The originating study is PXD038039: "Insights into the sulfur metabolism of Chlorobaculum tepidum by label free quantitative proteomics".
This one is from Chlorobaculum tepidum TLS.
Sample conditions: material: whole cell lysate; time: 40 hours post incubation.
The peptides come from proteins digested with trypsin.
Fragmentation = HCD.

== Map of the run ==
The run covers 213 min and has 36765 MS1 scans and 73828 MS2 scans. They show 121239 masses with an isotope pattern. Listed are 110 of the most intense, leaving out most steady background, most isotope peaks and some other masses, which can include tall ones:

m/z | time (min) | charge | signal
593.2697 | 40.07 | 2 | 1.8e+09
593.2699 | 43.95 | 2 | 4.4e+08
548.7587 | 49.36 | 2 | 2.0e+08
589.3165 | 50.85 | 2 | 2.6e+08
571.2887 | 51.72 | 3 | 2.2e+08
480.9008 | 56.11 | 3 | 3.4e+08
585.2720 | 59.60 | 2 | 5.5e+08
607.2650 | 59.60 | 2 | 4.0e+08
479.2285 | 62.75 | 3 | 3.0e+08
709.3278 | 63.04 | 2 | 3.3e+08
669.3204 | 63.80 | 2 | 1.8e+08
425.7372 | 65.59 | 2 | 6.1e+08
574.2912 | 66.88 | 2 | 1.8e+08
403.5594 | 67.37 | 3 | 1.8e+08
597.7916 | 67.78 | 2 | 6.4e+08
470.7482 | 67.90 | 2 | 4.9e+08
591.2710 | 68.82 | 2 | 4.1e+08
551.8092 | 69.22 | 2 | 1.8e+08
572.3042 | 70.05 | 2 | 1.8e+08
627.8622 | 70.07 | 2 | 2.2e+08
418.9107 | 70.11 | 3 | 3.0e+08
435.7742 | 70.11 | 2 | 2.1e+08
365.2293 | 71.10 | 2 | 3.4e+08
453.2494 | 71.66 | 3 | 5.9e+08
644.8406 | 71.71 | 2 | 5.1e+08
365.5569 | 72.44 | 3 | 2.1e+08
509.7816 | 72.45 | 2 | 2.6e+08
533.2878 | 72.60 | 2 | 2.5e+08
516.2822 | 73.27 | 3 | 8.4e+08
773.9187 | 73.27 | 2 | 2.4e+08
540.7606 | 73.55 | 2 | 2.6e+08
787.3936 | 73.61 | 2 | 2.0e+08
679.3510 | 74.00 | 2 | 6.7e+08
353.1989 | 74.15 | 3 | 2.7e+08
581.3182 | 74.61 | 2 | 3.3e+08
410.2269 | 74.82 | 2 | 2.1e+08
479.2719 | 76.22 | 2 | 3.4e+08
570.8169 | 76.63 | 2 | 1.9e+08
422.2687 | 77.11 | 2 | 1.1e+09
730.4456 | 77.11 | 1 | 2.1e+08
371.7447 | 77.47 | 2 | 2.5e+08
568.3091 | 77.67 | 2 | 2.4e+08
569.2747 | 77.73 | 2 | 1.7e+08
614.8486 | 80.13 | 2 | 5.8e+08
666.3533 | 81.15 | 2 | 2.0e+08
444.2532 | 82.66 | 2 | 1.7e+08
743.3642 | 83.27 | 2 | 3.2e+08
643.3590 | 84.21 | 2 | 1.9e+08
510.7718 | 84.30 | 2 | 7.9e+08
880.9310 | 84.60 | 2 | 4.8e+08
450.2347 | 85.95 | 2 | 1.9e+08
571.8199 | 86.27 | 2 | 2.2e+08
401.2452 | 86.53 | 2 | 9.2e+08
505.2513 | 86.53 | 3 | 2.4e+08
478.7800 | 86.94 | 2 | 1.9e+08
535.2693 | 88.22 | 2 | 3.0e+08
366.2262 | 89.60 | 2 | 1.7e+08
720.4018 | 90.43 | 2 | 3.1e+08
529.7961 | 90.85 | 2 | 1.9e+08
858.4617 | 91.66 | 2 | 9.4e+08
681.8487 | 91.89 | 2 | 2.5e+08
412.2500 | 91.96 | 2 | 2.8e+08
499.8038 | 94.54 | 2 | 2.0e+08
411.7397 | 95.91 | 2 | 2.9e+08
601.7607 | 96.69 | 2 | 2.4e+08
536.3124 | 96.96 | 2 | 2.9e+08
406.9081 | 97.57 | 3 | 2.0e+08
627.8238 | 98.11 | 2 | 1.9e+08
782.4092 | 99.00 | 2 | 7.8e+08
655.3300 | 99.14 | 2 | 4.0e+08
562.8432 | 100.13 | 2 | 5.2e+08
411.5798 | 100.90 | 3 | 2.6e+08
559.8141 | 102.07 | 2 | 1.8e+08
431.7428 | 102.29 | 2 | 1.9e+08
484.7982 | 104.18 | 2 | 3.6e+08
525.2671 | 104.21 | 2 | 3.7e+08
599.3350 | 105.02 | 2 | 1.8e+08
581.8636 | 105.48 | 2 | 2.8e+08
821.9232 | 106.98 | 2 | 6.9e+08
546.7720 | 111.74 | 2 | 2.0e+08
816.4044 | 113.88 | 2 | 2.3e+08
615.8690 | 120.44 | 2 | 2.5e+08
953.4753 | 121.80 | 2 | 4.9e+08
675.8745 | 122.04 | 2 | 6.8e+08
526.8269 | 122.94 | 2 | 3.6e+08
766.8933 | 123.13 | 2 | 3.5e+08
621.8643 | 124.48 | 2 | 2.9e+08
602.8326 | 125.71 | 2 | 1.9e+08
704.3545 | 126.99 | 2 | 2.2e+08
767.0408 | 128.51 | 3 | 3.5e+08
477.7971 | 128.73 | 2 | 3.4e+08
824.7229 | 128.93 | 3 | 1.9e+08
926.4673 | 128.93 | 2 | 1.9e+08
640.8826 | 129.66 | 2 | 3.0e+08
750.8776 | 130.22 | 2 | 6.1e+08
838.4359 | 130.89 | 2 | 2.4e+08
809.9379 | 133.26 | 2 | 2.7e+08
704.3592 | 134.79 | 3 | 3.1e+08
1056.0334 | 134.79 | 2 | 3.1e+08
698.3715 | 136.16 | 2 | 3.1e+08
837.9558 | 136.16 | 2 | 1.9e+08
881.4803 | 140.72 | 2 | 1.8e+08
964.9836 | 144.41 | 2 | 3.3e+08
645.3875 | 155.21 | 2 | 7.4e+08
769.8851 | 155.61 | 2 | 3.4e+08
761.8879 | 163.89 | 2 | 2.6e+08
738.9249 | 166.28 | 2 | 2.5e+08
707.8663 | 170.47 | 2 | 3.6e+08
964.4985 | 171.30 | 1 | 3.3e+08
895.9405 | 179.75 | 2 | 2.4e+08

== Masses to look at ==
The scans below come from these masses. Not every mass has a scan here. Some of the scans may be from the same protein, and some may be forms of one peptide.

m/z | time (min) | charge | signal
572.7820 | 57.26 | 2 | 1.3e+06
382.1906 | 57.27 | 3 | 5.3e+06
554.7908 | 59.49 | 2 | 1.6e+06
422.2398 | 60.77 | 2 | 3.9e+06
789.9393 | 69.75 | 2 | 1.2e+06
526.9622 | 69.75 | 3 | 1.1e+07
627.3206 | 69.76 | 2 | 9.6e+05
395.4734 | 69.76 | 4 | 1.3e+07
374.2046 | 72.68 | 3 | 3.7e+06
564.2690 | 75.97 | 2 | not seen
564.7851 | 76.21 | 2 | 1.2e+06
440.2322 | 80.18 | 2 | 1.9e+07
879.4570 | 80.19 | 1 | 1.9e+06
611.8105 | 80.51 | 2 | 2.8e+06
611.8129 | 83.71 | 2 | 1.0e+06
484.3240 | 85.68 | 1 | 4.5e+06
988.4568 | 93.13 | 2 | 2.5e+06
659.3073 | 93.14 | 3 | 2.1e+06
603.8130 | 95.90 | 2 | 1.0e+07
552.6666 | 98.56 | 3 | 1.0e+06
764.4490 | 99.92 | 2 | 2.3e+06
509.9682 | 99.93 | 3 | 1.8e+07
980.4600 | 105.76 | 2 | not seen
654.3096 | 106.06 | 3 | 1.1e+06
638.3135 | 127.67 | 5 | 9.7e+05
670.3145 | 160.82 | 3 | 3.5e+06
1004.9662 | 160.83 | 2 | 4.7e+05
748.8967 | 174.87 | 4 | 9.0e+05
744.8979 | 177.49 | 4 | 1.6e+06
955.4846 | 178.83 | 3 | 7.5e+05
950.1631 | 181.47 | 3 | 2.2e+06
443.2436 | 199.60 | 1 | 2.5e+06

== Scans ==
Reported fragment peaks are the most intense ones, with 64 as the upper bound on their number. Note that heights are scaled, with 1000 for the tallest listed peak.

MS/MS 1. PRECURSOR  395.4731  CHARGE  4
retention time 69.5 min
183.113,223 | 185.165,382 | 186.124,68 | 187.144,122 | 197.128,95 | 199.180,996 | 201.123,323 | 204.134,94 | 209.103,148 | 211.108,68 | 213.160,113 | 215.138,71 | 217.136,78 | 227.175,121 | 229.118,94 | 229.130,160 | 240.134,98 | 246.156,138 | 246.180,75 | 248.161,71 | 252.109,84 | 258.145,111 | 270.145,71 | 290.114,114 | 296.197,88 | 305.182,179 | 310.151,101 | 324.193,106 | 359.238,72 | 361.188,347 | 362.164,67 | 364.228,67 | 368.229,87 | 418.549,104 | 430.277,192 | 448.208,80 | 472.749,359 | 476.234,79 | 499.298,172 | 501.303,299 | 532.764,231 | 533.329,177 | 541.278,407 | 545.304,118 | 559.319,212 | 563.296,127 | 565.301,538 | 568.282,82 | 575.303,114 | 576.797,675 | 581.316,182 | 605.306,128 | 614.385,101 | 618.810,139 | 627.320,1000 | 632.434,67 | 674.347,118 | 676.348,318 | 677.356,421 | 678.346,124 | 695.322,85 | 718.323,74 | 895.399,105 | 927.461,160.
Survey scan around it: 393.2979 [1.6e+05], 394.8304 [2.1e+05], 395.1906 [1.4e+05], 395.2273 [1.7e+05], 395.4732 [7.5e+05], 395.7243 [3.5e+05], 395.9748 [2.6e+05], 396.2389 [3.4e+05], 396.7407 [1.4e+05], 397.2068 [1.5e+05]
ID: LIVTAHNRDEAIAR
How sure: 99%
Annotated peaks: 246.156 (y2 +AR) | 359.238 (y3 +I) | 430.277 (y4 +A) | 559.319 (y5 +E) | 674.347 (y6 +D) | 472.749 (y8(2+) +NR) | 541.278 (y9(2+) +H) | 361.188 (y9(3+)) | 576.797 (y10(2+) +A) | 627.320 (y11(2+) +T) | 418.549 (y11(3+)) | 227.175 (b2 +LI) | 575.303 (b10(2+)) | 229.130 (y2-NH3) | 927.461 (y8-NH3) | 532.764 (y9-NH3(2+)) | 568.282 (y10-NH3(2+)) | 618.810 (y11-NH3(2+)) | 199.180 (a2) | 183.113 (internal VT-H2O) | 185.165 (internal IV-CO) | 201.123 (internal VT) | 209.103 (internal AH) | 213.160 (internal IV) | 252.109 (internal HN) | 310.151 (internal TAH)

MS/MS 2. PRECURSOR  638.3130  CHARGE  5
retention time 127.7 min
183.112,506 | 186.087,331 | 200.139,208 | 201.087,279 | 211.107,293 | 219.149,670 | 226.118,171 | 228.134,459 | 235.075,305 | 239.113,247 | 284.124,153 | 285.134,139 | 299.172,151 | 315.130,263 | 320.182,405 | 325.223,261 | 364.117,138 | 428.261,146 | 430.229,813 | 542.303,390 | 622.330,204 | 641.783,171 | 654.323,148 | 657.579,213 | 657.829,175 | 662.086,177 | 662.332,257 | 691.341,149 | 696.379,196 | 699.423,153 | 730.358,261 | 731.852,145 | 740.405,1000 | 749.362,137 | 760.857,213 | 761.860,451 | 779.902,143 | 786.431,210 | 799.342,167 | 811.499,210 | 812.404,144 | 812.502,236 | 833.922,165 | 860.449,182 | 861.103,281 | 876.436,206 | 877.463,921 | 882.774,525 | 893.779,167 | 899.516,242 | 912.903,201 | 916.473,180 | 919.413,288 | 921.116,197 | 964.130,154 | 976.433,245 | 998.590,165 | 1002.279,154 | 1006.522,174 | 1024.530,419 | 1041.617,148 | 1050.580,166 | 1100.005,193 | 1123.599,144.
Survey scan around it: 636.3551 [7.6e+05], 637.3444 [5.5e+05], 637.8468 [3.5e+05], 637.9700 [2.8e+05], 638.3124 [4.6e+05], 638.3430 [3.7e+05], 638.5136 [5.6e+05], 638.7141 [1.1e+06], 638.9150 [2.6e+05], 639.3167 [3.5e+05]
ID: INAEDPEHM[Oxidation]FRPSPGEIQVFHTPGGPGVR
How sure: 90%
Annotated peaks: 428.261 (y4) | 542.303 (y6 +GG) | 320.182 (y7(2+) +P) | 740.405 (y8 +T) | 877.463 (y9 +H) | 1024.530 (y10 +F) | 1123.599 (y11 +V) | 916.473 (y18(2+)) | 228.134 (b2 +IN) | 299.172 (b3 +A) | 622.330 (y7-NH3) | 430.229 (y9-H2O(2+)) | 1006.522 (y10-H2O) | 211.107 (b2-NH3) | 200.139 (a2) | 284.124 (internal PGE) | 315.130 (internal NAE)

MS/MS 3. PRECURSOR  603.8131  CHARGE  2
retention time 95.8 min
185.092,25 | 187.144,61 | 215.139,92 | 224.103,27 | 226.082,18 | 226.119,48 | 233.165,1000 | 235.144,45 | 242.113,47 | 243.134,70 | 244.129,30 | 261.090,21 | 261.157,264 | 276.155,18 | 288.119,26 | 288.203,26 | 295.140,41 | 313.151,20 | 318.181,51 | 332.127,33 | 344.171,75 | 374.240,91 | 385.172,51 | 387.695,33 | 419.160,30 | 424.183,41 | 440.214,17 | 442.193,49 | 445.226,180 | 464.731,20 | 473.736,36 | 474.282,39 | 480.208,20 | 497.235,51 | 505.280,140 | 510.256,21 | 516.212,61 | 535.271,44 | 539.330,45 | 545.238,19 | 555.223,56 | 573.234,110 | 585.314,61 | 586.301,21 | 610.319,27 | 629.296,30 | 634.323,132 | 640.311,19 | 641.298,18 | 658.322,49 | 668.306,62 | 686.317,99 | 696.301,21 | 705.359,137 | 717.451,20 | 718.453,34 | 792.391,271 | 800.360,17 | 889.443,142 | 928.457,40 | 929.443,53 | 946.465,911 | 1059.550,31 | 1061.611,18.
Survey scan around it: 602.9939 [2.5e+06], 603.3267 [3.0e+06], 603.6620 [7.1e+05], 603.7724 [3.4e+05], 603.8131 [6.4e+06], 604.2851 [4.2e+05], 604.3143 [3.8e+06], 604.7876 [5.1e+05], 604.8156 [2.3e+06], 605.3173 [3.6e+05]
ID: FIGPSAEMINK
How sure: 99%
Annotated peaks: 374.240 (y3 +INK) | 505.280 (y4 +M) | 634.323 (y5 +E) | 705.359 (y6 +A) | 792.391 (y7 +S) | 889.443 (y8 +P) | 445.226 (y8(2+)) | 473.736 (y9(2+) +G) | 1059.550 (y10 +I) | 261.157 (b2 +FI) | 318.181 (b3 +G) | 946.465 (b9) | 244.129 (y2-NH3) | 387.695 (y7-H2O(2+)) | 929.443 (y9-NH3) | 464.731 (y9-H2O(2+)) | 928.457 (b9-H2O) | 233.165 (a2) | 185.092 (internal PS) | 224.103 (internal GPS-H2O) | 242.113 (internal GPS) | 261.090 (internal EM) | 288.119 (internal SAE) | 313.151 (internal GPSA) | 332.127 (internal AEM) | 385.172 (internal PSAE) | 419.160 (internal SAEM) | 516.212 (internal PSAEM) | 629.296 (internal PSAEMI)

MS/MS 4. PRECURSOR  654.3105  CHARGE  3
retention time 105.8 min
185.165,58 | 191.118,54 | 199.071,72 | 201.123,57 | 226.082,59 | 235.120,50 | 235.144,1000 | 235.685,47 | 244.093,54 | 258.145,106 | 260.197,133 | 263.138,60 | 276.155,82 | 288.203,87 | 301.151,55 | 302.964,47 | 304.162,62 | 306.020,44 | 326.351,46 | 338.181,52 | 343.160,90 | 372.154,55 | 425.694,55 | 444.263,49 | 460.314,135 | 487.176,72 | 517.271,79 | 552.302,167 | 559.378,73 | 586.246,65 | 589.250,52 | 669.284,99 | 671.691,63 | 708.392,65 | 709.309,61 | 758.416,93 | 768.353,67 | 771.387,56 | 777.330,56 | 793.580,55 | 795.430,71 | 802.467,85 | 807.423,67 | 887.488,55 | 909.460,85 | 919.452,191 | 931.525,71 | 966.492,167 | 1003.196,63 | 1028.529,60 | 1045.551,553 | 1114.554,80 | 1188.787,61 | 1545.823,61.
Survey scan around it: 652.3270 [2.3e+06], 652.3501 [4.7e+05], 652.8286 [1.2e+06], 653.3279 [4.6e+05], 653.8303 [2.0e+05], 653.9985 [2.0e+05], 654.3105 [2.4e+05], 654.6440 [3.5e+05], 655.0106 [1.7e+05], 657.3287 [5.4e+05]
ID: TAQSEAGMAFGNSGVYIEK at M+1
How sure: 90%
Annotated peaks: 276.155 (y2 +EK) | 552.302 (y4 +YI) | 708.392 (y6 +GV) | 795.430 (y7 +S) | 909.460 (y8 +N) | 966.492 (y9 +G) | 301.151 (b3 +TAQ) | 258.145 (y2-H2O)

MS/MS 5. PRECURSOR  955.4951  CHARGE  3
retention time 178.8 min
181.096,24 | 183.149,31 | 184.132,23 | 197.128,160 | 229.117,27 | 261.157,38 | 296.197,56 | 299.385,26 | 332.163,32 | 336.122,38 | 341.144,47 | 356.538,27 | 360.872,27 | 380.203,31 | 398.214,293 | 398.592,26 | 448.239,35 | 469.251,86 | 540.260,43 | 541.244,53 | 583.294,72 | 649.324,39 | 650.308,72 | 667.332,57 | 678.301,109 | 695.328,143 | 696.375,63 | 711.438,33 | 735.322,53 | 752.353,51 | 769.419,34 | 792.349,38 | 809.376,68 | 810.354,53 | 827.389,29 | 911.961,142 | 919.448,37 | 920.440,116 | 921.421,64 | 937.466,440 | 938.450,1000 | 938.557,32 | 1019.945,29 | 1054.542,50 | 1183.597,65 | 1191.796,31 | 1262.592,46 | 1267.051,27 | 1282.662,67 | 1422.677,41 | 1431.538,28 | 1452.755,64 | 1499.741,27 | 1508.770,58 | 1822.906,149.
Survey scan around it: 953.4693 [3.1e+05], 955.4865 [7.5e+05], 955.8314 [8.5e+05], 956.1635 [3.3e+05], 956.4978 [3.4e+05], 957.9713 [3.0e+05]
ID: STM[Oxidation]IAAGVPVVPGSEGLVEDVAHAIETAK
How sure: 90%
Annotated peaks: 448.239 (y4) | 769.419 (y7 +HAI) | 1054.542 (y10 +DVA) | 1183.597 (y11 +E) | 1282.662 (y12 +V) | 1452.755 (y14 +GL) | 1822.906 (y18) | 911.961 (y18(2+)) | 336.122 (b3 +STM[Oxidation]) | 583.294 (y11-H2O(2+))

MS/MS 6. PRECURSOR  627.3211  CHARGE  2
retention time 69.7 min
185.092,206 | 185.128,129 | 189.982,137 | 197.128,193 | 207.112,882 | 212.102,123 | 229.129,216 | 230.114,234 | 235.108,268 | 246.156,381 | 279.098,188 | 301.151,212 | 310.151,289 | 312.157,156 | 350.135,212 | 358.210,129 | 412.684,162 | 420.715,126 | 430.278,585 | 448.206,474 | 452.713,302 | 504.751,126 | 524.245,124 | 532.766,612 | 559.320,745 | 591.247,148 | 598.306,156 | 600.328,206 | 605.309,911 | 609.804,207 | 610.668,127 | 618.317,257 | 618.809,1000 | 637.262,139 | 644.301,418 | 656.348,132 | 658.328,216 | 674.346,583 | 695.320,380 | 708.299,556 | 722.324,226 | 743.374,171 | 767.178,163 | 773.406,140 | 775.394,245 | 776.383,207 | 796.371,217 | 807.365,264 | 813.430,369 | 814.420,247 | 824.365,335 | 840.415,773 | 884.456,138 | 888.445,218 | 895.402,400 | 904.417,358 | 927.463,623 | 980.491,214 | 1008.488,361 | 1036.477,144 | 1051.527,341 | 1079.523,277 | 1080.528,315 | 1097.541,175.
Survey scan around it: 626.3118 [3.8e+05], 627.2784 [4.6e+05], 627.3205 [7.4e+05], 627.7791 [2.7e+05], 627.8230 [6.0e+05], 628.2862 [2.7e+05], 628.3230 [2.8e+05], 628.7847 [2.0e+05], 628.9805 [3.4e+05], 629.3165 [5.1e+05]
Against scan 1, this peptide measures about 325.24 Da lighter. The two peak together, so the shorter may have broken off the longer in the ion source. Shared peaks include that scan's y2, y4, y5 and y6. Shifted by that mass, divided by the ion's charge: scan 1's b10(2+) to 412.684 (b7(2+) here).
ID: TAHNRDEAIAR
How sure: 99%
Annotated peaks: 246.156 (y2 +AR) | 430.278 (y4 +AI) | 559.320 (y5 +E) | 674.346 (y6 +D) | 310.151 (b3 +TAH) | 695.320 (b6 +NRD) | 824.365 (b7 +E) | 412.684 (b7(2+)) | 895.402 (b8 +A) | 448.206 (b8(2+)) | 1008.488 (b9 +I) | 504.751 (b9(2+)) | 1079.523 (b10 +A) | 229.129 (y2-NH3) | 927.463 (y8-NH3) | 532.766 (y9-NH3(2+)) | 796.371 (a7) | 980.491 (a9) | 1051.527 (a10) | 618.317 (parent-H2O(2+)) | 618.809 (parent-NH3(2+)) | 185.128 (internal AI) | 1080.528 (b10+i)

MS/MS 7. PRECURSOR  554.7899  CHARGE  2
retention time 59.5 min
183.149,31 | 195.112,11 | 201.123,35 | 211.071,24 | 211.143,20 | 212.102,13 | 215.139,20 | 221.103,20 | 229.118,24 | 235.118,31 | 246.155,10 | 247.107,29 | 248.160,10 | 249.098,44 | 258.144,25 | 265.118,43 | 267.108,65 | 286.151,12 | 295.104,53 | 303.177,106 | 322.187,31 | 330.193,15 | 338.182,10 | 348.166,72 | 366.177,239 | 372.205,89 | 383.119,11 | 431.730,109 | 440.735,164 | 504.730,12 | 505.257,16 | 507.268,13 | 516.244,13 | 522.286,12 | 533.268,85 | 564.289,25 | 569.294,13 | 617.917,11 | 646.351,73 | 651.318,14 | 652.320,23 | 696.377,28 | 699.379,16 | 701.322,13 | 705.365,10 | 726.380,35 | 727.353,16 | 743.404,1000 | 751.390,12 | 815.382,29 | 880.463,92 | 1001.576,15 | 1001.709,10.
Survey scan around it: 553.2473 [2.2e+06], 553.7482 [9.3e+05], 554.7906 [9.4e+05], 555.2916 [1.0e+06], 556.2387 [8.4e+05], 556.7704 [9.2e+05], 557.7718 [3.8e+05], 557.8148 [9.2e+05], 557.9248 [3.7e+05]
ID: VEHPITEQR
How sure: 99%
Annotated peaks: 303.177 (y2 +QR) | 533.268 (y4 +TE) | 646.351 (y5 +I) | 743.404 (y6 +P) | 372.205 (y6(2+)) | 880.463 (y7 +H) | 440.735 (y7(2+)) | 505.257 (y8(2+) +E) | 229.118 (b2 +VE) | 366.177 (b3 +H) | 286.151 (y2-NH3) | 516.244 (y4-NH3) | 726.380 (y6-NH3) | 431.730 (y7-H2O(2+)) | 348.166 (b3-H2O) | 201.123 (a2) | 338.182 (a3) | 183.149 (internal PI-CO) | 211.143 (internal PI) | 215.139 (internal IT) | 235.118 (internal HP) | 249.098 (internal EH-H2O) | 267.108 (internal EH) | 569.294 (internal PITEQ)

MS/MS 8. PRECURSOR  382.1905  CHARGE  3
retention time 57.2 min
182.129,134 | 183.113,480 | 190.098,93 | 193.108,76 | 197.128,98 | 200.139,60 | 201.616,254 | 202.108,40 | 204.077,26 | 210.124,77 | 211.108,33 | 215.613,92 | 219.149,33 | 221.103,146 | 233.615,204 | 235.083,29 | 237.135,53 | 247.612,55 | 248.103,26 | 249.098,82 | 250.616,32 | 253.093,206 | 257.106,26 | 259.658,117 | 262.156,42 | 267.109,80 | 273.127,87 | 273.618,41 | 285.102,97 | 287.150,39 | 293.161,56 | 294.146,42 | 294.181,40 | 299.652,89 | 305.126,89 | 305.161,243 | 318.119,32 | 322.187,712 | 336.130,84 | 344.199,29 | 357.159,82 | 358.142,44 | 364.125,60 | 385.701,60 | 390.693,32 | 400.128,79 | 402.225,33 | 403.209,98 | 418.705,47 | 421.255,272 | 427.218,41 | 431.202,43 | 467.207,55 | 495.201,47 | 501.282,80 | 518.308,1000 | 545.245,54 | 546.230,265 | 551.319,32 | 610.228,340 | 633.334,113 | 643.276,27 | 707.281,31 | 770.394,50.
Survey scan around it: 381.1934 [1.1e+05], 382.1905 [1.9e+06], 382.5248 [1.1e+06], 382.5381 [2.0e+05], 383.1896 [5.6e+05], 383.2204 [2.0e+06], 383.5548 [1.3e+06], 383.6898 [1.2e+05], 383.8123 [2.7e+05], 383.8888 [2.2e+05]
ID: QVM[Oxidation]HDPVFR
How sure: 99%
Annotated peaks: 322.187 (y2 +FR) | 421.255 (y3 +V) | 518.308 (y4 +P) | 259.658 (y4(2+)) | 633.334 (y5 +D) | 770.394 (y6 +H) | 385.701 (y6(2+)) | 305.161 (y2-NH3) | 501.282 (y4-NH3) | 210.124 (b2-H2O) | 211.108 (b2-NH3) | 357.159 (b3-H2O) | 358.142 (b3-NH3) | 495.201 (b4-NH3) | 247.612 (b4-H2O(2+)) | 248.103 (b4-NH3(2+)) | 610.228 (b5-NH3) | 305.126 (b5-H2O(2+)) | 707.281 (b6-NH3) | 200.139 (a2) | 197.128 (internal PV) | 253.093 (internal HD) | 257.106 (internal M[Oxidation]H-CO) | 285.102 (internal M[Oxidation]H) | 344.199 (internal PVF) | 400.128 (internal M[Oxidation]HD)

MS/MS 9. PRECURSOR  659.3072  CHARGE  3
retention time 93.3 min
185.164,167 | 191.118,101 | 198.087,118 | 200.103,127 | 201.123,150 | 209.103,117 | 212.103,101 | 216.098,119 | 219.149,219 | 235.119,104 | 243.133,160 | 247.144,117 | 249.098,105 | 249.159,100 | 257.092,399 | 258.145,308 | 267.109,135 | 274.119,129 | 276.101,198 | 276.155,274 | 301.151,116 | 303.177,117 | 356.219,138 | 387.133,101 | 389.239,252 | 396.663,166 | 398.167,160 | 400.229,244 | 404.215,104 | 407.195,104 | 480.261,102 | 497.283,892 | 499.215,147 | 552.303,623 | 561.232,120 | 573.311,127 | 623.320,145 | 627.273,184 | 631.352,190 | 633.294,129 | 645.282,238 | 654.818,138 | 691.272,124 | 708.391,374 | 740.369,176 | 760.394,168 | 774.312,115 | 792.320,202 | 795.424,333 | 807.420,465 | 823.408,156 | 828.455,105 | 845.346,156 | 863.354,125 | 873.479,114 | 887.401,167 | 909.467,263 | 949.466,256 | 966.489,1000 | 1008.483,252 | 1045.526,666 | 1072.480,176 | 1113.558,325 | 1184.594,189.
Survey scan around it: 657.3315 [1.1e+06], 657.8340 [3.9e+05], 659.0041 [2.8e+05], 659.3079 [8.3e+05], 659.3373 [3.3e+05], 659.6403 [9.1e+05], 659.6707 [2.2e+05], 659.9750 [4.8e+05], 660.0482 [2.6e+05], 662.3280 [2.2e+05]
ID: TAQSEAGM[Oxidation]AFGNSGVYIEK
How sure: 99%
Annotated peaks: 276.155 (y2 +EK) | 389.239 (y3 +I) | 552.303 (y4 +Y) | 708.391 (y6 +GV) | 795.424 (y7 +S) | 909.467 (y8 +N) | 966.489 (y9 +G) | 1113.558 (y10 +F) | 1184.594 (y11 +A) | 301.151 (b3 +TAQ) | 645.282 (b7) | 792.320 (b8 +M[Oxidation]) | 863.354 (b9 +A) | 258.145 (y2-H2O) | 949.466 (y9-NH3) | 499.215 (b5-H2O) | 627.273 (b7-H2O) | 774.312 (b8-H2O) | 845.346 (b9-H2O) | 198.087 (internal QS-H2O) | 200.103 (internal AQ) | 216.098 (internal QS) | 243.133 (internal IE) | 276.101 (internal AGM[Oxidation]) | 407.195 (internal SGVY)

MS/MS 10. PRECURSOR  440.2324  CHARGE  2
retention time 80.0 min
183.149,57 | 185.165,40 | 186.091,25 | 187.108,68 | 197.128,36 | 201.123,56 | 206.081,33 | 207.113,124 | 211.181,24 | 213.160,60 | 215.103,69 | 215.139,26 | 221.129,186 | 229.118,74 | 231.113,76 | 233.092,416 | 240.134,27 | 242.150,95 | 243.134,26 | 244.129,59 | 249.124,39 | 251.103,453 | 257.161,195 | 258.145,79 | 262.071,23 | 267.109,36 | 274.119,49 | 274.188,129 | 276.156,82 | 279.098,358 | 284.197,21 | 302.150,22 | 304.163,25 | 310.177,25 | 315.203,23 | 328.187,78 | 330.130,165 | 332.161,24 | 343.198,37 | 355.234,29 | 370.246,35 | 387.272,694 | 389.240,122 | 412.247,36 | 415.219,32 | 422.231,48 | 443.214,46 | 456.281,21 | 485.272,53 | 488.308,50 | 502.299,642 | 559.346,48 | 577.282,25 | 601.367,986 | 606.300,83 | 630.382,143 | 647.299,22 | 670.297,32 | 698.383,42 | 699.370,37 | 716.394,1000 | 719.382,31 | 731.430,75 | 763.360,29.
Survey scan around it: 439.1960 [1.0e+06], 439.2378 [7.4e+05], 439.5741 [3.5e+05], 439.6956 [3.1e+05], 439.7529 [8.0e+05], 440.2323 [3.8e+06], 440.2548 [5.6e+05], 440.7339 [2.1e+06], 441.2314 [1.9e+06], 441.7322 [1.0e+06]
ID: YDVDIVR
How sure: 99%
Annotated peaks: 274.188 (y2 +VR) | 387.272 (y3 +I) | 502.299 (y4 +D) | 601.367 (y5 +V) | 716.394 (y6 +D) | 279.098 (b2 +YD) | 257.161 (y2-NH3) | 370.246 (y3-NH3) | 485.272 (y4-NH3) | 698.383 (y6-H2O) | 699.370 (y6-NH3) | 251.103 (a2) | 185.165 (internal IV-CO) | 187.108 (internal DV-CO) | 201.123 (internal DI-CO) | 213.160 (internal IV) | 215.103 (internal DV) | 229.118 (internal DI) | 328.187 (internal VDI) | 330.130 (internal DVD) | 443.214 (internal DVDI)
Looks chimeric with: FTAAVLEK/2 at m/z 439.75, with 249.124 (b2) | 276.156 (y2) | 389.240 (y3) | 488.308 (y4) | 559.346 (y5) | 630.382 (y6) | 731.430 (y7)

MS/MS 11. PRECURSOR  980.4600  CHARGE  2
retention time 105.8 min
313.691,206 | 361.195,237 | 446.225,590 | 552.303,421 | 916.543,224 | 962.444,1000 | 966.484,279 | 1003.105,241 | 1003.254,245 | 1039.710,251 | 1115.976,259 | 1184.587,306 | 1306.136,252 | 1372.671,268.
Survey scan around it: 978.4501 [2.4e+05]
Against scan 9, the neutral mass is about 15.99 Da lighter. The peaks in common include scan 9's y4, y9 and y11.
ID: TAQSEAGMAFGNSGVYIEK
How sure: 60%
Alternatives: something unlisted (40%)
Annotated peaks: 552.303 (y4) | 966.484 (y9) | 1184.587 (y11 +AF) | 1372.671 (y13 +GM)

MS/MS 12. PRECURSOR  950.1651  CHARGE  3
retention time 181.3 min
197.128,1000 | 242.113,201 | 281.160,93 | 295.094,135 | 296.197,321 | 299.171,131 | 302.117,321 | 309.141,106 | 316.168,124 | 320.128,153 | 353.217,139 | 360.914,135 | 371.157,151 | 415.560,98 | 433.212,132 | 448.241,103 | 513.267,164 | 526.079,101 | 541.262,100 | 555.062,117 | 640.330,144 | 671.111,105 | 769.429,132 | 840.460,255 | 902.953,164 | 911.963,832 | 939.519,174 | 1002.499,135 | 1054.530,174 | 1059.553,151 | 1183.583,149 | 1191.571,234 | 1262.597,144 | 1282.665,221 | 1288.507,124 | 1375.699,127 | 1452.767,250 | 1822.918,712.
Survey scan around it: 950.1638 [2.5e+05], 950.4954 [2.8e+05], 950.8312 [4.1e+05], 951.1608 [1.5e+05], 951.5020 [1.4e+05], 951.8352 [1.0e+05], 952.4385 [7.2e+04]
Compared with scan 5, the neutral mass is about 15.99 Da lighter. Shared peaks include that scan's y4, y7, y11, y12, y14, y18 and y18(2+). Moved by the same mass: scan 5's b3 to 320.128.
ID: STMIAAGVPVVPGSEGLVEDVAHAIETAK
How sure: 90%
Annotated peaks: 448.241 (y4) | 769.429 (y7 +HAI) | 840.460 (y8 +A) | 939.519 (y9 +V) | 1183.583 (y11 +ED) | 1282.665 (y12 +V) | 1452.767 (y14 +GL) | 1822.918 (y18) | 911.963 (y18(2+)) | 1059.553 (y21(2+) +PVV) | 320.128 (b3 +STM) | 433.212 (b4 +I) | 902.953 (y18-H2O(2+)) | 302.117 (b3-H2O) | 197.128 (internal VP) | 242.113 (internal PGS) | 296.197 (internal VPV) | 299.171 (internal AAGV) | 316.168 (internal MIA) | 353.217 (internal GVPV) | 371.157 (internal PGSE) | 541.262 (internal PGSEGL)

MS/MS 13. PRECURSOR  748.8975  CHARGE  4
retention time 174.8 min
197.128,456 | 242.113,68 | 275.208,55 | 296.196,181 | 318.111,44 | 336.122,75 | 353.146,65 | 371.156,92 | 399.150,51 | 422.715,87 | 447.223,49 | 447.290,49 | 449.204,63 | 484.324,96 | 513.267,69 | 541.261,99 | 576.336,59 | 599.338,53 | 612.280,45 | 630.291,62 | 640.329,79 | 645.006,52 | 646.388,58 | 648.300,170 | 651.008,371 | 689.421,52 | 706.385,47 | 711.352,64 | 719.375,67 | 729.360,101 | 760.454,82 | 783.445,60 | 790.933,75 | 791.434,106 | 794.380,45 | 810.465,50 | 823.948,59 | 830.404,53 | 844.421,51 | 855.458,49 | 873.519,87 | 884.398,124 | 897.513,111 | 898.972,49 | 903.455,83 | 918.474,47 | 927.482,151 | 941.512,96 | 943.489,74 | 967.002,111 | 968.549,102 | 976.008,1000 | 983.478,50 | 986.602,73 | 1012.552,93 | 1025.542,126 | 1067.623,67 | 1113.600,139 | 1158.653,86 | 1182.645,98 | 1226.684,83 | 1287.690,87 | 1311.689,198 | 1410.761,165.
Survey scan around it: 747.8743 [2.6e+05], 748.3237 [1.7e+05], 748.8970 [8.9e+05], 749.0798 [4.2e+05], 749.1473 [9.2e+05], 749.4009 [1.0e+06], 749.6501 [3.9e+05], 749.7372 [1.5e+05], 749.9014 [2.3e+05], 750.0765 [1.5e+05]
Compared with scan 5, the neutral mass is about 128.10 Da heavier. Recurring here: scan 5's b3. Moved by the same mass: that scan's y4 to 576.336 (y5 here), y7 to 897.513 (y8 here), y10 to 1182.645 (y11 here), y11 to 1311.689 (y12 here), y12 to 1410.761 (y13 here).
ID: STM[Oxidation]IAAGVPVVPGSEGLVEDVAHAIETAKK
How sure: 99%
Annotated peaks: 275.208 (y2 +KK) | 447.290 (y4 +TA) | 576.336 (y5 +E) | 689.421 (y6 +I) | 760.454 (y7 +A) | 897.513 (y8 +H) | 968.549 (y9 +A) | 1067.623 (y10 +V) | 1182.645 (y11 +D) | 1311.689 (y12 +E) | 1410.761 (y13 +V) | 790.933 (y15(2+) +GL) | 855.458 (y16(2+) +E) | 898.972 (y17(2+) +S) | 927.482 (y18(2+) +G) | 976.008 (y19(2+) +P) | 651.008 (y19(3+)) | 1025.542 (y20(2+) +V) | 336.122 (b3 +STM[Oxidation]) | 449.204 (b4 +I) | 648.300 (b7 +AAG) | 844.421 (b9 +VP) | 943.489 (b10 +V) | 918.474 (y18-H2O(2+)) | 967.002 (y19-H2O(2+)) | 318.111 (b3-H2O) | 630.291 (b7-H2O) | 729.360 (b8-H2O) | 197.128 (internal VP) | 242.113 (internal PGS) | 296.196 (internal VPV) | 371.156 (internal PGSE) | 541.261 (internal PGSEGL) | 791.434 (y15(2+)+i)
Looks chimeric with: KIDELYASVITAGTHLASSIR/3 at m/z 749.08, with 599.338 (b5) | 646.388 (y6) | 783.445 (y7) | 941.512 (y9) | 1012.552 (y10) | 1113.600 (y11) | 1226.684 (y12)

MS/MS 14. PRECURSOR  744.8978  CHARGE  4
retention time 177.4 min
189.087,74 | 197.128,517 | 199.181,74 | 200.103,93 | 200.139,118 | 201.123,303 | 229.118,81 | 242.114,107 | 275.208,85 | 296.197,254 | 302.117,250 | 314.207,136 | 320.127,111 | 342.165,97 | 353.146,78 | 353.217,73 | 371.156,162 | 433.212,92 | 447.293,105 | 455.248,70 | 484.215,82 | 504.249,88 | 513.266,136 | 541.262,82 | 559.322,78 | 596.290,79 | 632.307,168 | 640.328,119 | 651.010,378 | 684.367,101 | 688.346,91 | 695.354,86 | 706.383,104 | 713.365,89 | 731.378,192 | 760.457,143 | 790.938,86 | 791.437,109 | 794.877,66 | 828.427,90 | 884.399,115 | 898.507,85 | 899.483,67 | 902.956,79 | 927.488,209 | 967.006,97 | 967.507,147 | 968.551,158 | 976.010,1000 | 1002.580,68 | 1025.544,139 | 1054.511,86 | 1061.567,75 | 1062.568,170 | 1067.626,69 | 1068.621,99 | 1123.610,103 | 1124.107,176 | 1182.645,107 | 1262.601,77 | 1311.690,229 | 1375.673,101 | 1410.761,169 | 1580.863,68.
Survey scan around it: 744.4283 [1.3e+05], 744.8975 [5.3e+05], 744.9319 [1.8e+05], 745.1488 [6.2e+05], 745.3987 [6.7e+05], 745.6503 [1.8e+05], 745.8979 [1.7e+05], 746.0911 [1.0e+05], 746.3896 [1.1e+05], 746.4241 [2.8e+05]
Against scan 13, the neutral mass is about 16.00 Da lighter. Recurring here: that scan's y10, y11, y12, y13, y15(2+), y19(2+), y19(3+) and y20(2+). Shifted by that mass: scan 13's b3 to 320.127, b4 to 433.212, b7 to 632.307, b9 to 828.427.
ID: STMIAAGVPVVPGSEGLVEDVAHAIETAKK
How sure: 99%
Annotated peaks: 275.208 (y2 +KK) | 447.293 (y4 +TA) | 760.457 (y7 +AIE) | 968.551 (y9 +AH) | 1067.626 (y10 +V) | 1182.645 (y11 +D) | 1311.690 (y12 +E) | 1410.761 (y13 +V) | 1580.863 (y15 +GL) | 790.938 (y15(2+)) | 976.010 (y19(2+)) | 651.010 (y19(3+)) | 1025.544 (y20(2+) +V) | 189.087 (b2 +ST) | 320.127 (b3 +M) | 433.212 (b4 +I) | 504.249 (b5 +A) | 632.307 (b7 +AG) | 731.378 (b8 +V) | 828.427 (b9 +P) | 1123.610 (b12 +VVP) | 967.006 (y19-H2O(2+)) | 302.117 (b3-H2O) | 713.365 (b8-H2O) | 197.128 (internal VP) | 200.103 (internal AAG) | 200.139 (internal AK) | 201.123 (internal VE-CO) | 229.118 (internal VE) | 242.114 (internal PGS) | 296.197 (internal VPV) | 353.217 (internal GVPV) | 371.156 (internal PGSE) | 541.262 (internal PGSEGL) | 791.437 (y15(2+)+i) | 967.507 (y19-H2O(2+)+i)

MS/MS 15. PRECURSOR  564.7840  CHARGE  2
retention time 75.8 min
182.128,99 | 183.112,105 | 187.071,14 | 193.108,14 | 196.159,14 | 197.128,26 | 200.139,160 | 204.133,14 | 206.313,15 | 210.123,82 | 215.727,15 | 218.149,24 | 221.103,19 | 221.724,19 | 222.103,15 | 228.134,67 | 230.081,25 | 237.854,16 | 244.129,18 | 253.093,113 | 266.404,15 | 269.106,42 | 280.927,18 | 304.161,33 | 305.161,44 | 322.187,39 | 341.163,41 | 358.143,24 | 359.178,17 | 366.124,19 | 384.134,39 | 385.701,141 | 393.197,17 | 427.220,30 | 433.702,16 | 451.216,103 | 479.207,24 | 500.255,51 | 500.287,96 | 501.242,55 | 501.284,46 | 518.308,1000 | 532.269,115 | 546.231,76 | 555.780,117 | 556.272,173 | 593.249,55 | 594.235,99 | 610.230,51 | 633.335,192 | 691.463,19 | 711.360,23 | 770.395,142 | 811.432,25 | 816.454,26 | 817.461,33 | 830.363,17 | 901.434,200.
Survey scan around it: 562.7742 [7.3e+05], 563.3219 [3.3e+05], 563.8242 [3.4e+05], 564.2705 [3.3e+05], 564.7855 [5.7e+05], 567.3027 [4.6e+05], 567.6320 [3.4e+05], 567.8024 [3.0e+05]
Compared with scan 8, the neutral mass is about 16.00 Da lighter. Recurring here: scan 8's y2, y4, y5, y6 and y6(2+).
ID: QVMHDPVFR
How sure: 99%
Annotated peaks: 322.187 (y2 +FR) | 518.308 (y4 +PV) | 633.335 (y5 +D) | 770.395 (y6 +H) | 385.701 (y6(2+)) | 901.434 (y7 +M) | 451.216 (y7(2+)) | 228.134 (b2 +QV) | 359.178 (b3 +M) | 305.161 (y2-NH3) | 501.284 (y4-NH3) | 210.123 (b2-H2O) | 341.163 (b3-H2O) | 479.207 (b4-NH3) | 593.249 (b5-H2O) | 594.235 (b5-NH3) | 200.139 (a2) | 555.780 (parent-H2O(2+)) | 556.272 (parent-NH3(2+)) | 197.128 (internal PV) | 253.093 (internal HD) | 269.106 (internal MH) | 384.134 (internal MHD)

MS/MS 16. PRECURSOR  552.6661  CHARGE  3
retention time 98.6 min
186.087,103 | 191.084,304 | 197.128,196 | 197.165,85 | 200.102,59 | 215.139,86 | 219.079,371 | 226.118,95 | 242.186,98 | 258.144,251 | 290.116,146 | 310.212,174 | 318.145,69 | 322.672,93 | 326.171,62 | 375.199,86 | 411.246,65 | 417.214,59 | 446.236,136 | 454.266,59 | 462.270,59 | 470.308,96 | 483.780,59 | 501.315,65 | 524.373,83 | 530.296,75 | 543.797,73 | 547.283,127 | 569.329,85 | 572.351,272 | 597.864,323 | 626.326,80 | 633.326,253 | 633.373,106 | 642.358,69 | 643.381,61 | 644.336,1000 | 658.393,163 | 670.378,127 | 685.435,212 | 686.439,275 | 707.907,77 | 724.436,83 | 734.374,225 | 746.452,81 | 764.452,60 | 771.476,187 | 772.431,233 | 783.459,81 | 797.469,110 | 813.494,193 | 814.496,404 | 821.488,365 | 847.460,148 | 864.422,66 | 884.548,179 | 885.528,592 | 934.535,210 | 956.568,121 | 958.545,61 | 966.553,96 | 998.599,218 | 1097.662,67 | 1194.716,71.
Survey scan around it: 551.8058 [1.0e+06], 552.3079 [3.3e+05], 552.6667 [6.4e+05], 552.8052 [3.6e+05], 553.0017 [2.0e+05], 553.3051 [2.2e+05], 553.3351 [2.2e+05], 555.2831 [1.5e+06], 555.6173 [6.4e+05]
ID: KIGYPVIIKPTAGGGGK
How sure: 99%
Annotated peaks: 375.199 (y5) | 446.236 (y6 +A) | 547.283 (y7 +T) | 644.336 (y8 +P) | 322.672 (y8(2+)) | 772.431 (y9 +K) | 998.599 (y11 +II) | 1097.662 (y12 +V) | 1194.716 (y13 +P) | 597.864 (y13(2+)) | 707.907 (y15(2+) +GY) | 764.452 (y16(2+) +I) | 242.186 (b2 +KI) | 462.270 (b4 +GY) | 658.393 (b6 +PV) | 771.476 (b7 +I) | 626.326 (y8-H2O) | 186.087 (internal AGG) | 310.212 (internal PVI) | 318.145 (internal GYP) | 417.214 (internal GYPV)
Looks chimeric with: M[Oxidation]AAQIANVLR/2 at m/z 551.81, with 219.079 (b2) | 290.116 (b3) | 501.315 (y4) | 572.351 (y5) | 685.435 (y6) | 813.494 (y7)

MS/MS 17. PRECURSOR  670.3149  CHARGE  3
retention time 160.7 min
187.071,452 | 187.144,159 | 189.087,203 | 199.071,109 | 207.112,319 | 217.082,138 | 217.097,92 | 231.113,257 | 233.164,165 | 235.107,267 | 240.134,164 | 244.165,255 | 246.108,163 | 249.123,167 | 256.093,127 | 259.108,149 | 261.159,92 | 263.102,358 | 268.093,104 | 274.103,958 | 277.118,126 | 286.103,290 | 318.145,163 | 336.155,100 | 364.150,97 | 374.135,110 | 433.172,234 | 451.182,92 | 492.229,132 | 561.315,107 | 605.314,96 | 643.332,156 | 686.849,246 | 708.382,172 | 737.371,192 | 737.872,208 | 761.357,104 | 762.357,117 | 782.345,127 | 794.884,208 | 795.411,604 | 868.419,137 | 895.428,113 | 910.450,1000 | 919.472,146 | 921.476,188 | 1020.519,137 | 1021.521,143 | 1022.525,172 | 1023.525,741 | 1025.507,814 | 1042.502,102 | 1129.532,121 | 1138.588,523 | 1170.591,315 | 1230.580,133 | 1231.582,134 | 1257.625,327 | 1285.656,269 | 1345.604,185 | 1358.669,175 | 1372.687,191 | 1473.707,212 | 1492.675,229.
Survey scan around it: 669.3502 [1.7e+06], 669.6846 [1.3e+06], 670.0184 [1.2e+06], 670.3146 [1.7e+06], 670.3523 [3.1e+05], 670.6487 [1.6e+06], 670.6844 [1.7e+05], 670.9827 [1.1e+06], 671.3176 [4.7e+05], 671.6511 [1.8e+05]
ID: SGEFDTSFLDSFRFEKP
How sure: 99%
Annotated peaks: 244.165 (y2 +KP) | 1025.507 (y8) | 1138.588 (y9 +L) | 1285.656 (y10 +F) | 643.332 (y10(2+)) | 1372.687 (y11 +S) | 686.849 (y11(2+)) | 737.371 (y12(2+) +T) | 794.884 (y13(2+) +D) | 868.419 (y14(2+) +F) | 274.103 (b3 +SGE) | 256.093 (b3-H2O) | 246.108 (a3) | 318.145 (internal TSF-H2O) | 336.155 (internal TSF) | 364.150 (internal FDT) | 451.182 (internal FDTS) | 561.315 (internal RFEK) | 737.872 (y12(2+)+i)

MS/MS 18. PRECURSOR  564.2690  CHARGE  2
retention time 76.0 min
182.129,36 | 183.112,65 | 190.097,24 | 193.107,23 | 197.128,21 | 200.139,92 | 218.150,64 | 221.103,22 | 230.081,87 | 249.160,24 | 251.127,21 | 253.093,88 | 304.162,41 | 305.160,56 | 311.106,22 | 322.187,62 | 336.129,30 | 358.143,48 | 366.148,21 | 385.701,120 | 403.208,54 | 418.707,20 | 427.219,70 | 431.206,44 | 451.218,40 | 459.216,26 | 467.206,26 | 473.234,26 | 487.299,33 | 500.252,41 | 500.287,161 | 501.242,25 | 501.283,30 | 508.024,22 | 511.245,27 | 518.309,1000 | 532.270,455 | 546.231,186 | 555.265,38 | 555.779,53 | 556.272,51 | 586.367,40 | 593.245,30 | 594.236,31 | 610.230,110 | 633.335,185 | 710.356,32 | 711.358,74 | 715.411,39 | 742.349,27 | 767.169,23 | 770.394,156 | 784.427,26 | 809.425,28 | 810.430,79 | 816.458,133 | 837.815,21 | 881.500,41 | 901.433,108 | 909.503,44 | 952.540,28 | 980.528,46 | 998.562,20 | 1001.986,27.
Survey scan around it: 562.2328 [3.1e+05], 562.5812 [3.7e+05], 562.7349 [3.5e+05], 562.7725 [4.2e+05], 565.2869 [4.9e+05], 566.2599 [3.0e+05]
Against scan 8, the neutral mass is about 17.03 Da lighter. Shared peaks include that scan's y2, y4, y5, y6 and y6(2+).
ID: [Gln->pyro-Glu]-QVM[Oxidation]HDPVFR
How sure: 99%
Annotated peaks: 322.187 (y2 +FR) | 518.309 (y4 +PV) | 633.335 (y5 +D) | 770.394 (y6 +H) | 385.701 (y6(2+)) | 459.216 (y7(2+) +M[Oxidation]) | 358.143 (b3 +[Gln->pyro-Glu]-QVM[Oxidation]) | 610.230 (b5 +HD) | 305.160 (y2-NH3) | 501.283 (y4-NH3) | 427.219 (y7-CH4SO(2+)) | 431.206 (b4-CH4SO) | 546.231 (b5-CH4SO) | 742.349 (b7-CH4SO) | 183.112 (a2) | 532.270 (parent-CH4SO(2+)) | 555.265 (parent-H2O(2+)) | 197.128 (internal PV) | 253.093 (internal HD)

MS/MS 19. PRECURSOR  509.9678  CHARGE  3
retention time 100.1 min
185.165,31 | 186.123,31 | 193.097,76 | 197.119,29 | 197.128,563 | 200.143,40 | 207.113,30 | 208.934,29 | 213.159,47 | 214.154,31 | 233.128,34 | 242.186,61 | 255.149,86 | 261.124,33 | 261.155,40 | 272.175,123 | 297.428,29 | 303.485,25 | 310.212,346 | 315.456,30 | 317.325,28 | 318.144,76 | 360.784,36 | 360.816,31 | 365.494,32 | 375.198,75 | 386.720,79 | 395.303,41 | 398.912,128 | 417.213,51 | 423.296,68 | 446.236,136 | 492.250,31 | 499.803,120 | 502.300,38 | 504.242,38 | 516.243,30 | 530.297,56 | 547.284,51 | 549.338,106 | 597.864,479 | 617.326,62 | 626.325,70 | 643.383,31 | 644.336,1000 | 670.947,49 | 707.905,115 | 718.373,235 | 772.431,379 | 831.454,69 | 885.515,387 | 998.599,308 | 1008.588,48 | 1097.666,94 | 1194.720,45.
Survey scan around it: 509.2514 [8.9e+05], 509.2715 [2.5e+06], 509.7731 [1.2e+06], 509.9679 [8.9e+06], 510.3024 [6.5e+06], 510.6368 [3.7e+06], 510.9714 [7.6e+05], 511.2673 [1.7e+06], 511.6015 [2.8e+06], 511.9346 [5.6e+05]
Compared with scan 16, the neutral mass is about 128.09 Da lighter. Recurring here: that scan's y7, y8, y9, y11, y12, y13, y13(2+) and y15(2+). Shifted by that mass: scan 16's b6 to 530.297 (b5 here), b7 to 643.383 (b6 here).
ID: IGYPVIIKPTAGGGGK
How sure: 99%
Annotated peaks: 261.155 (y3 +GGK) | 375.198 (y5 +GG) | 446.236 (y6 +A) | 547.284 (y7 +T) | 644.336 (y8 +P) | 772.431 (y9 +K) | 386.720 (y9(2+)) | 885.515 (y10 +I) | 998.599 (y11 +I) | 499.803 (y11(2+)) | 1097.666 (y12 +V) | 549.338 (y12(2+)) | 1194.720 (y13 +P) | 597.864 (y13(2+)) | 398.912 (y13(3+)) | 707.905 (y15(2+) +GY) | 530.297 (b5) | 643.383 (b6 +I) | 186.123 (y2-H2O) | 626.325 (y8-H2O) | 502.300 (a5) | 185.165 (internal VI-CO) | 197.128 (internal PV) | 213.159 (internal VI) | 233.128 (internal YP-CO) | 242.186 (internal IK) | 261.124 (internal YP) | 310.212 (internal PVI) | 318.144 (internal GYP) | 417.213 (internal GYPV) | 423.296 (internal PVII)

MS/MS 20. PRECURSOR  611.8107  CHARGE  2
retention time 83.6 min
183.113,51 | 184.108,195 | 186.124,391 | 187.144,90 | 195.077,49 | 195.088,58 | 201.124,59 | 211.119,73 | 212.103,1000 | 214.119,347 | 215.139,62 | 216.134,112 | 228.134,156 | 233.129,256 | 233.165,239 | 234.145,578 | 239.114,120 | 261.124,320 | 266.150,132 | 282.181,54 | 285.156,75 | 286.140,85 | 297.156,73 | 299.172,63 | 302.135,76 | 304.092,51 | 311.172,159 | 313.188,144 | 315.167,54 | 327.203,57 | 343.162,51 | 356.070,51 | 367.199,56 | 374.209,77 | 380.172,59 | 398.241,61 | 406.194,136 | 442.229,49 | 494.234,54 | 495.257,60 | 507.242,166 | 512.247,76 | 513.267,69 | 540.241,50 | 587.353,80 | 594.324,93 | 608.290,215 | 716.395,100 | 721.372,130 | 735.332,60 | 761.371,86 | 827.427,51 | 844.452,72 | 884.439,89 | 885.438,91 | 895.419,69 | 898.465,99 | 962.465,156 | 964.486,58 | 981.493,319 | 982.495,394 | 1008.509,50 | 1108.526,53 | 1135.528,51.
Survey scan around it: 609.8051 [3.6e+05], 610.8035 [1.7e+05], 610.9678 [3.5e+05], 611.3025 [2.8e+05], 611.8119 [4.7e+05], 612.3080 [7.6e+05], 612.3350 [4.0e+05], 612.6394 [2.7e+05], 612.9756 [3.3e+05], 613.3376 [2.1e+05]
ID: FIGPSAEM[Oxidation]INK
How sure: 60%
Alternatives: something unlisted (40%)
Annotated peaks: 962.465 (b9) | 898.465 (y9-CH4SO) | 233.165 (a2)

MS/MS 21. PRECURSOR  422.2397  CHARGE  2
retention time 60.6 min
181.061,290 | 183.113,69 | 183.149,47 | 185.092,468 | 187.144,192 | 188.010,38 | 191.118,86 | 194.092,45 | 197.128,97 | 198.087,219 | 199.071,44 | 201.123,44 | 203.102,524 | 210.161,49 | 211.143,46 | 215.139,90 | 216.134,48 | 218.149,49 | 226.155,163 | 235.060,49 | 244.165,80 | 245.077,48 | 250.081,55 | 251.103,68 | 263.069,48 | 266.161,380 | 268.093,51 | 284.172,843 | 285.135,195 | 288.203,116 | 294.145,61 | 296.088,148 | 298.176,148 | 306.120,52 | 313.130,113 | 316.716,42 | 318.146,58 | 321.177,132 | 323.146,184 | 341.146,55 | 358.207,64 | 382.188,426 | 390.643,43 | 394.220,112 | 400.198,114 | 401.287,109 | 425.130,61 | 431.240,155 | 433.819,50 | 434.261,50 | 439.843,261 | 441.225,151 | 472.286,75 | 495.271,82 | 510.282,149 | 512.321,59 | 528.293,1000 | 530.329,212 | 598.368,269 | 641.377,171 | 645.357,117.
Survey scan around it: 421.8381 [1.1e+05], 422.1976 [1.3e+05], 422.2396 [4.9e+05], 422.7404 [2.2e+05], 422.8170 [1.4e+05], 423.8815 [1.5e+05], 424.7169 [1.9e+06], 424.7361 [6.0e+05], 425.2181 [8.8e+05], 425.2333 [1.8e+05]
ID: TTIPFHK
How sure: 95%
Annotated peaks: 284.172 (y2 +HK) | 431.240 (y3 +F) | 528.293 (y4 +P) | 641.377 (y5 +I) | 203.102 (b2 +TT) | 266.161 (y2-H2O) | 510.282 (y4-H2O) | 185.092 (b2-H2O) | 298.176 (b3-H2O) | 382.188 (internal PFH) | 495.271 (internal IPFH)

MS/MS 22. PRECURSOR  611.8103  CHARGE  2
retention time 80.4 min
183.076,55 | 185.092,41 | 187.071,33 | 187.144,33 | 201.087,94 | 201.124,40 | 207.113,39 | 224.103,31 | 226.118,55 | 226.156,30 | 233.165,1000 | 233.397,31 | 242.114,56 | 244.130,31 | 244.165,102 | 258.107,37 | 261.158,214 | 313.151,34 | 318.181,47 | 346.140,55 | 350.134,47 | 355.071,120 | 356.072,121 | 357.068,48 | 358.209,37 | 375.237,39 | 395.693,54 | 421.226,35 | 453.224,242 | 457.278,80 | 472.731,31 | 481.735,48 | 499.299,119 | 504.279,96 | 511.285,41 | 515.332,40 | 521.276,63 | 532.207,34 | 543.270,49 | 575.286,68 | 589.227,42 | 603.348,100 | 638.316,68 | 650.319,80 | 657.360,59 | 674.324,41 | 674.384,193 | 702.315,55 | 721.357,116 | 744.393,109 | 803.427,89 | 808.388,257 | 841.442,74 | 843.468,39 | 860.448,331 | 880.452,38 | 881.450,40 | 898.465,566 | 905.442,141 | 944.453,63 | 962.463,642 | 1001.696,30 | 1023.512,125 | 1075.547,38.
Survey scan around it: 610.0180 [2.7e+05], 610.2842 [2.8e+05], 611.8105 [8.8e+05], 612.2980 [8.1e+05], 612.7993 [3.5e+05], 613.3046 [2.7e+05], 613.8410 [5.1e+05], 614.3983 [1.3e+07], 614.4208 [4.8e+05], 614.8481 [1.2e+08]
Relative to scan 3, the neutral mass is about 15.99 Da heavier. The peaks in common include scan 3's b2 and b3. Shifted by that mass: that scan's b9 to 962.463, y4 to 521.276, y5 to 650.319, y6 to 721.357, y7 to 808.388.
ID: FIGPSAEM[Oxidation]INK
How sure: 99%
Annotated peaks: 521.276 (y4) | 650.319 (y5 +E) | 721.357 (y6 +A) | 808.388 (y7 +S) | 905.442 (y8 +P) | 453.224 (y8(2+)) | 481.735 (y9(2+) +G) | 1075.547 (y10 +I) | 261.158 (b2 +FI) | 318.181 (b3 +G) | 962.463 (b9) | 244.130 (y2-NH3) | 457.278 (y4-CH4SO) | 657.360 (y6-CH4SO) | 744.393 (y7-CH4SO) | 395.693 (y7-H2O(2+)) | 841.442 (y8-CH4SO) | 421.226 (y8-CH4SO(2+)) | 898.465 (y9-CH4SO) | 472.731 (y9-H2O(2+)) | 944.453 (b9-H2O) | 233.165 (a2) | 185.092 (internal PS) | 224.103 (internal GPS-H2O) | 242.114 (internal GPS) | 313.151 (internal GPSA) | 532.207 (internal PSAEM[Oxidation])
Looks chimeric with: EAYGEAVESLR/2 at m/z 612.30, with 201.087 (b2) | 375.237 (y3) | 504.279 (y4) | 603.348 (y5) | 674.384 (y6) | 803.427 (y7) | 860.448 (y8) | 1023.512 (y9)

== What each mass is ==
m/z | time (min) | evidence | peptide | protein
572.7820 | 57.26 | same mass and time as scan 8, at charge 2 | QVM[Oxidation]HDPVFR | accC
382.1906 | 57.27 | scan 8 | QVM[Oxidation]HDPVFR | accC
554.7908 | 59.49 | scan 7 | VEHPITEQR | accC
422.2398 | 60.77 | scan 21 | TTIPFHK | accC
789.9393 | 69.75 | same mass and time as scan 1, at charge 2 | LIVTAHNRDEAIAR | accC
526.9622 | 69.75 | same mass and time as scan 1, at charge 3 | LIVTAHNRDEAIAR | accC
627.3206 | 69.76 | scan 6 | TAHNRDEAIAR | accC
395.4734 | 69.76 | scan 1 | LIVTAHNRDEAIAR | accC
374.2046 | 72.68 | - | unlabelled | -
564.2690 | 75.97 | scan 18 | [Gln->pyro-Glu]-QVM[Oxidation]HDPVFR | accC
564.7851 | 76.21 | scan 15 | QVMHDPVFR | accC
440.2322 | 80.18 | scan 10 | YDVDIVR | accC
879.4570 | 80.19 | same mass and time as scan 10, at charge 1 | YDVDIVR | accC
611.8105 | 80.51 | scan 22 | FIGPSAEM[Oxidation]INK | accC
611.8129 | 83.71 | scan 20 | FIGPSAEM[Oxidation]INK (uncertain) | accC, if the peptide is right
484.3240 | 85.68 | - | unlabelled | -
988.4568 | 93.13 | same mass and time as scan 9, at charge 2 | TAQSEAGM[Oxidation]AFGNSGVYIEK | accC
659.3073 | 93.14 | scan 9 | TAQSEAGM[Oxidation]AFGNSGVYIEK | accC
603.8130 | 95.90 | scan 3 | FIGPSAEMINK | accC
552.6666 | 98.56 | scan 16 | KIGYPVIIKPTAGGGGK | accC
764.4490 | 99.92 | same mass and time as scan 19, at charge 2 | IGYPVIIKPTAGGGGK | accC
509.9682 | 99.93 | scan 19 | IGYPVIIKPTAGGGGK | accC
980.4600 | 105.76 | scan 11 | TAQSEAGMAFGNSGVYIEK (uncertain) | accC, if the peptide is right
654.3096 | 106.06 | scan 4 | TAQSEAGMAFGNSGVYIEK at M+1 | accC
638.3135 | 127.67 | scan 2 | INAEDPEHM[Oxidation]FRPSPGEIQVFHTPGGPGVR | accC
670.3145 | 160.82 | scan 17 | SGEFDTSFLDSFRFEKP | accC
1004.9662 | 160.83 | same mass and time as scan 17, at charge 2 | SGEFDTSFLDSFRFEKP | accC
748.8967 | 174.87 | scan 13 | STM[Oxidation]IAAGVPVVPGSEGLVEDVAHAIETAKK | accC
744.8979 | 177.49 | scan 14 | STMIAAGVPVVPGSEGLVEDVAHAIETAKK | accC
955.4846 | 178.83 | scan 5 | STM[Oxidation]IAAGVPVVPGSEGLVEDVAHAIETAK | accC
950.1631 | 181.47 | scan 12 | STMIAAGVPVVPGSEGLVEDVAHAIETAK | accC
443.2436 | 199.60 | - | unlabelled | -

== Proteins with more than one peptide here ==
- Scans 1, 2, 3, 4, 5, 6, 7, 8, 9, 10, 12, 13, 14, 15, 16, 17, 18, 19, 21 and 22: 14 peptides of Biotin carboxylase (accC, Q8KG13). These scans cover residues 102-112, 121-166, 183-201, 295-310, 337-365, 387-400 and 415-447 of its 447 residues. Scans 11 and 20 may belong here too.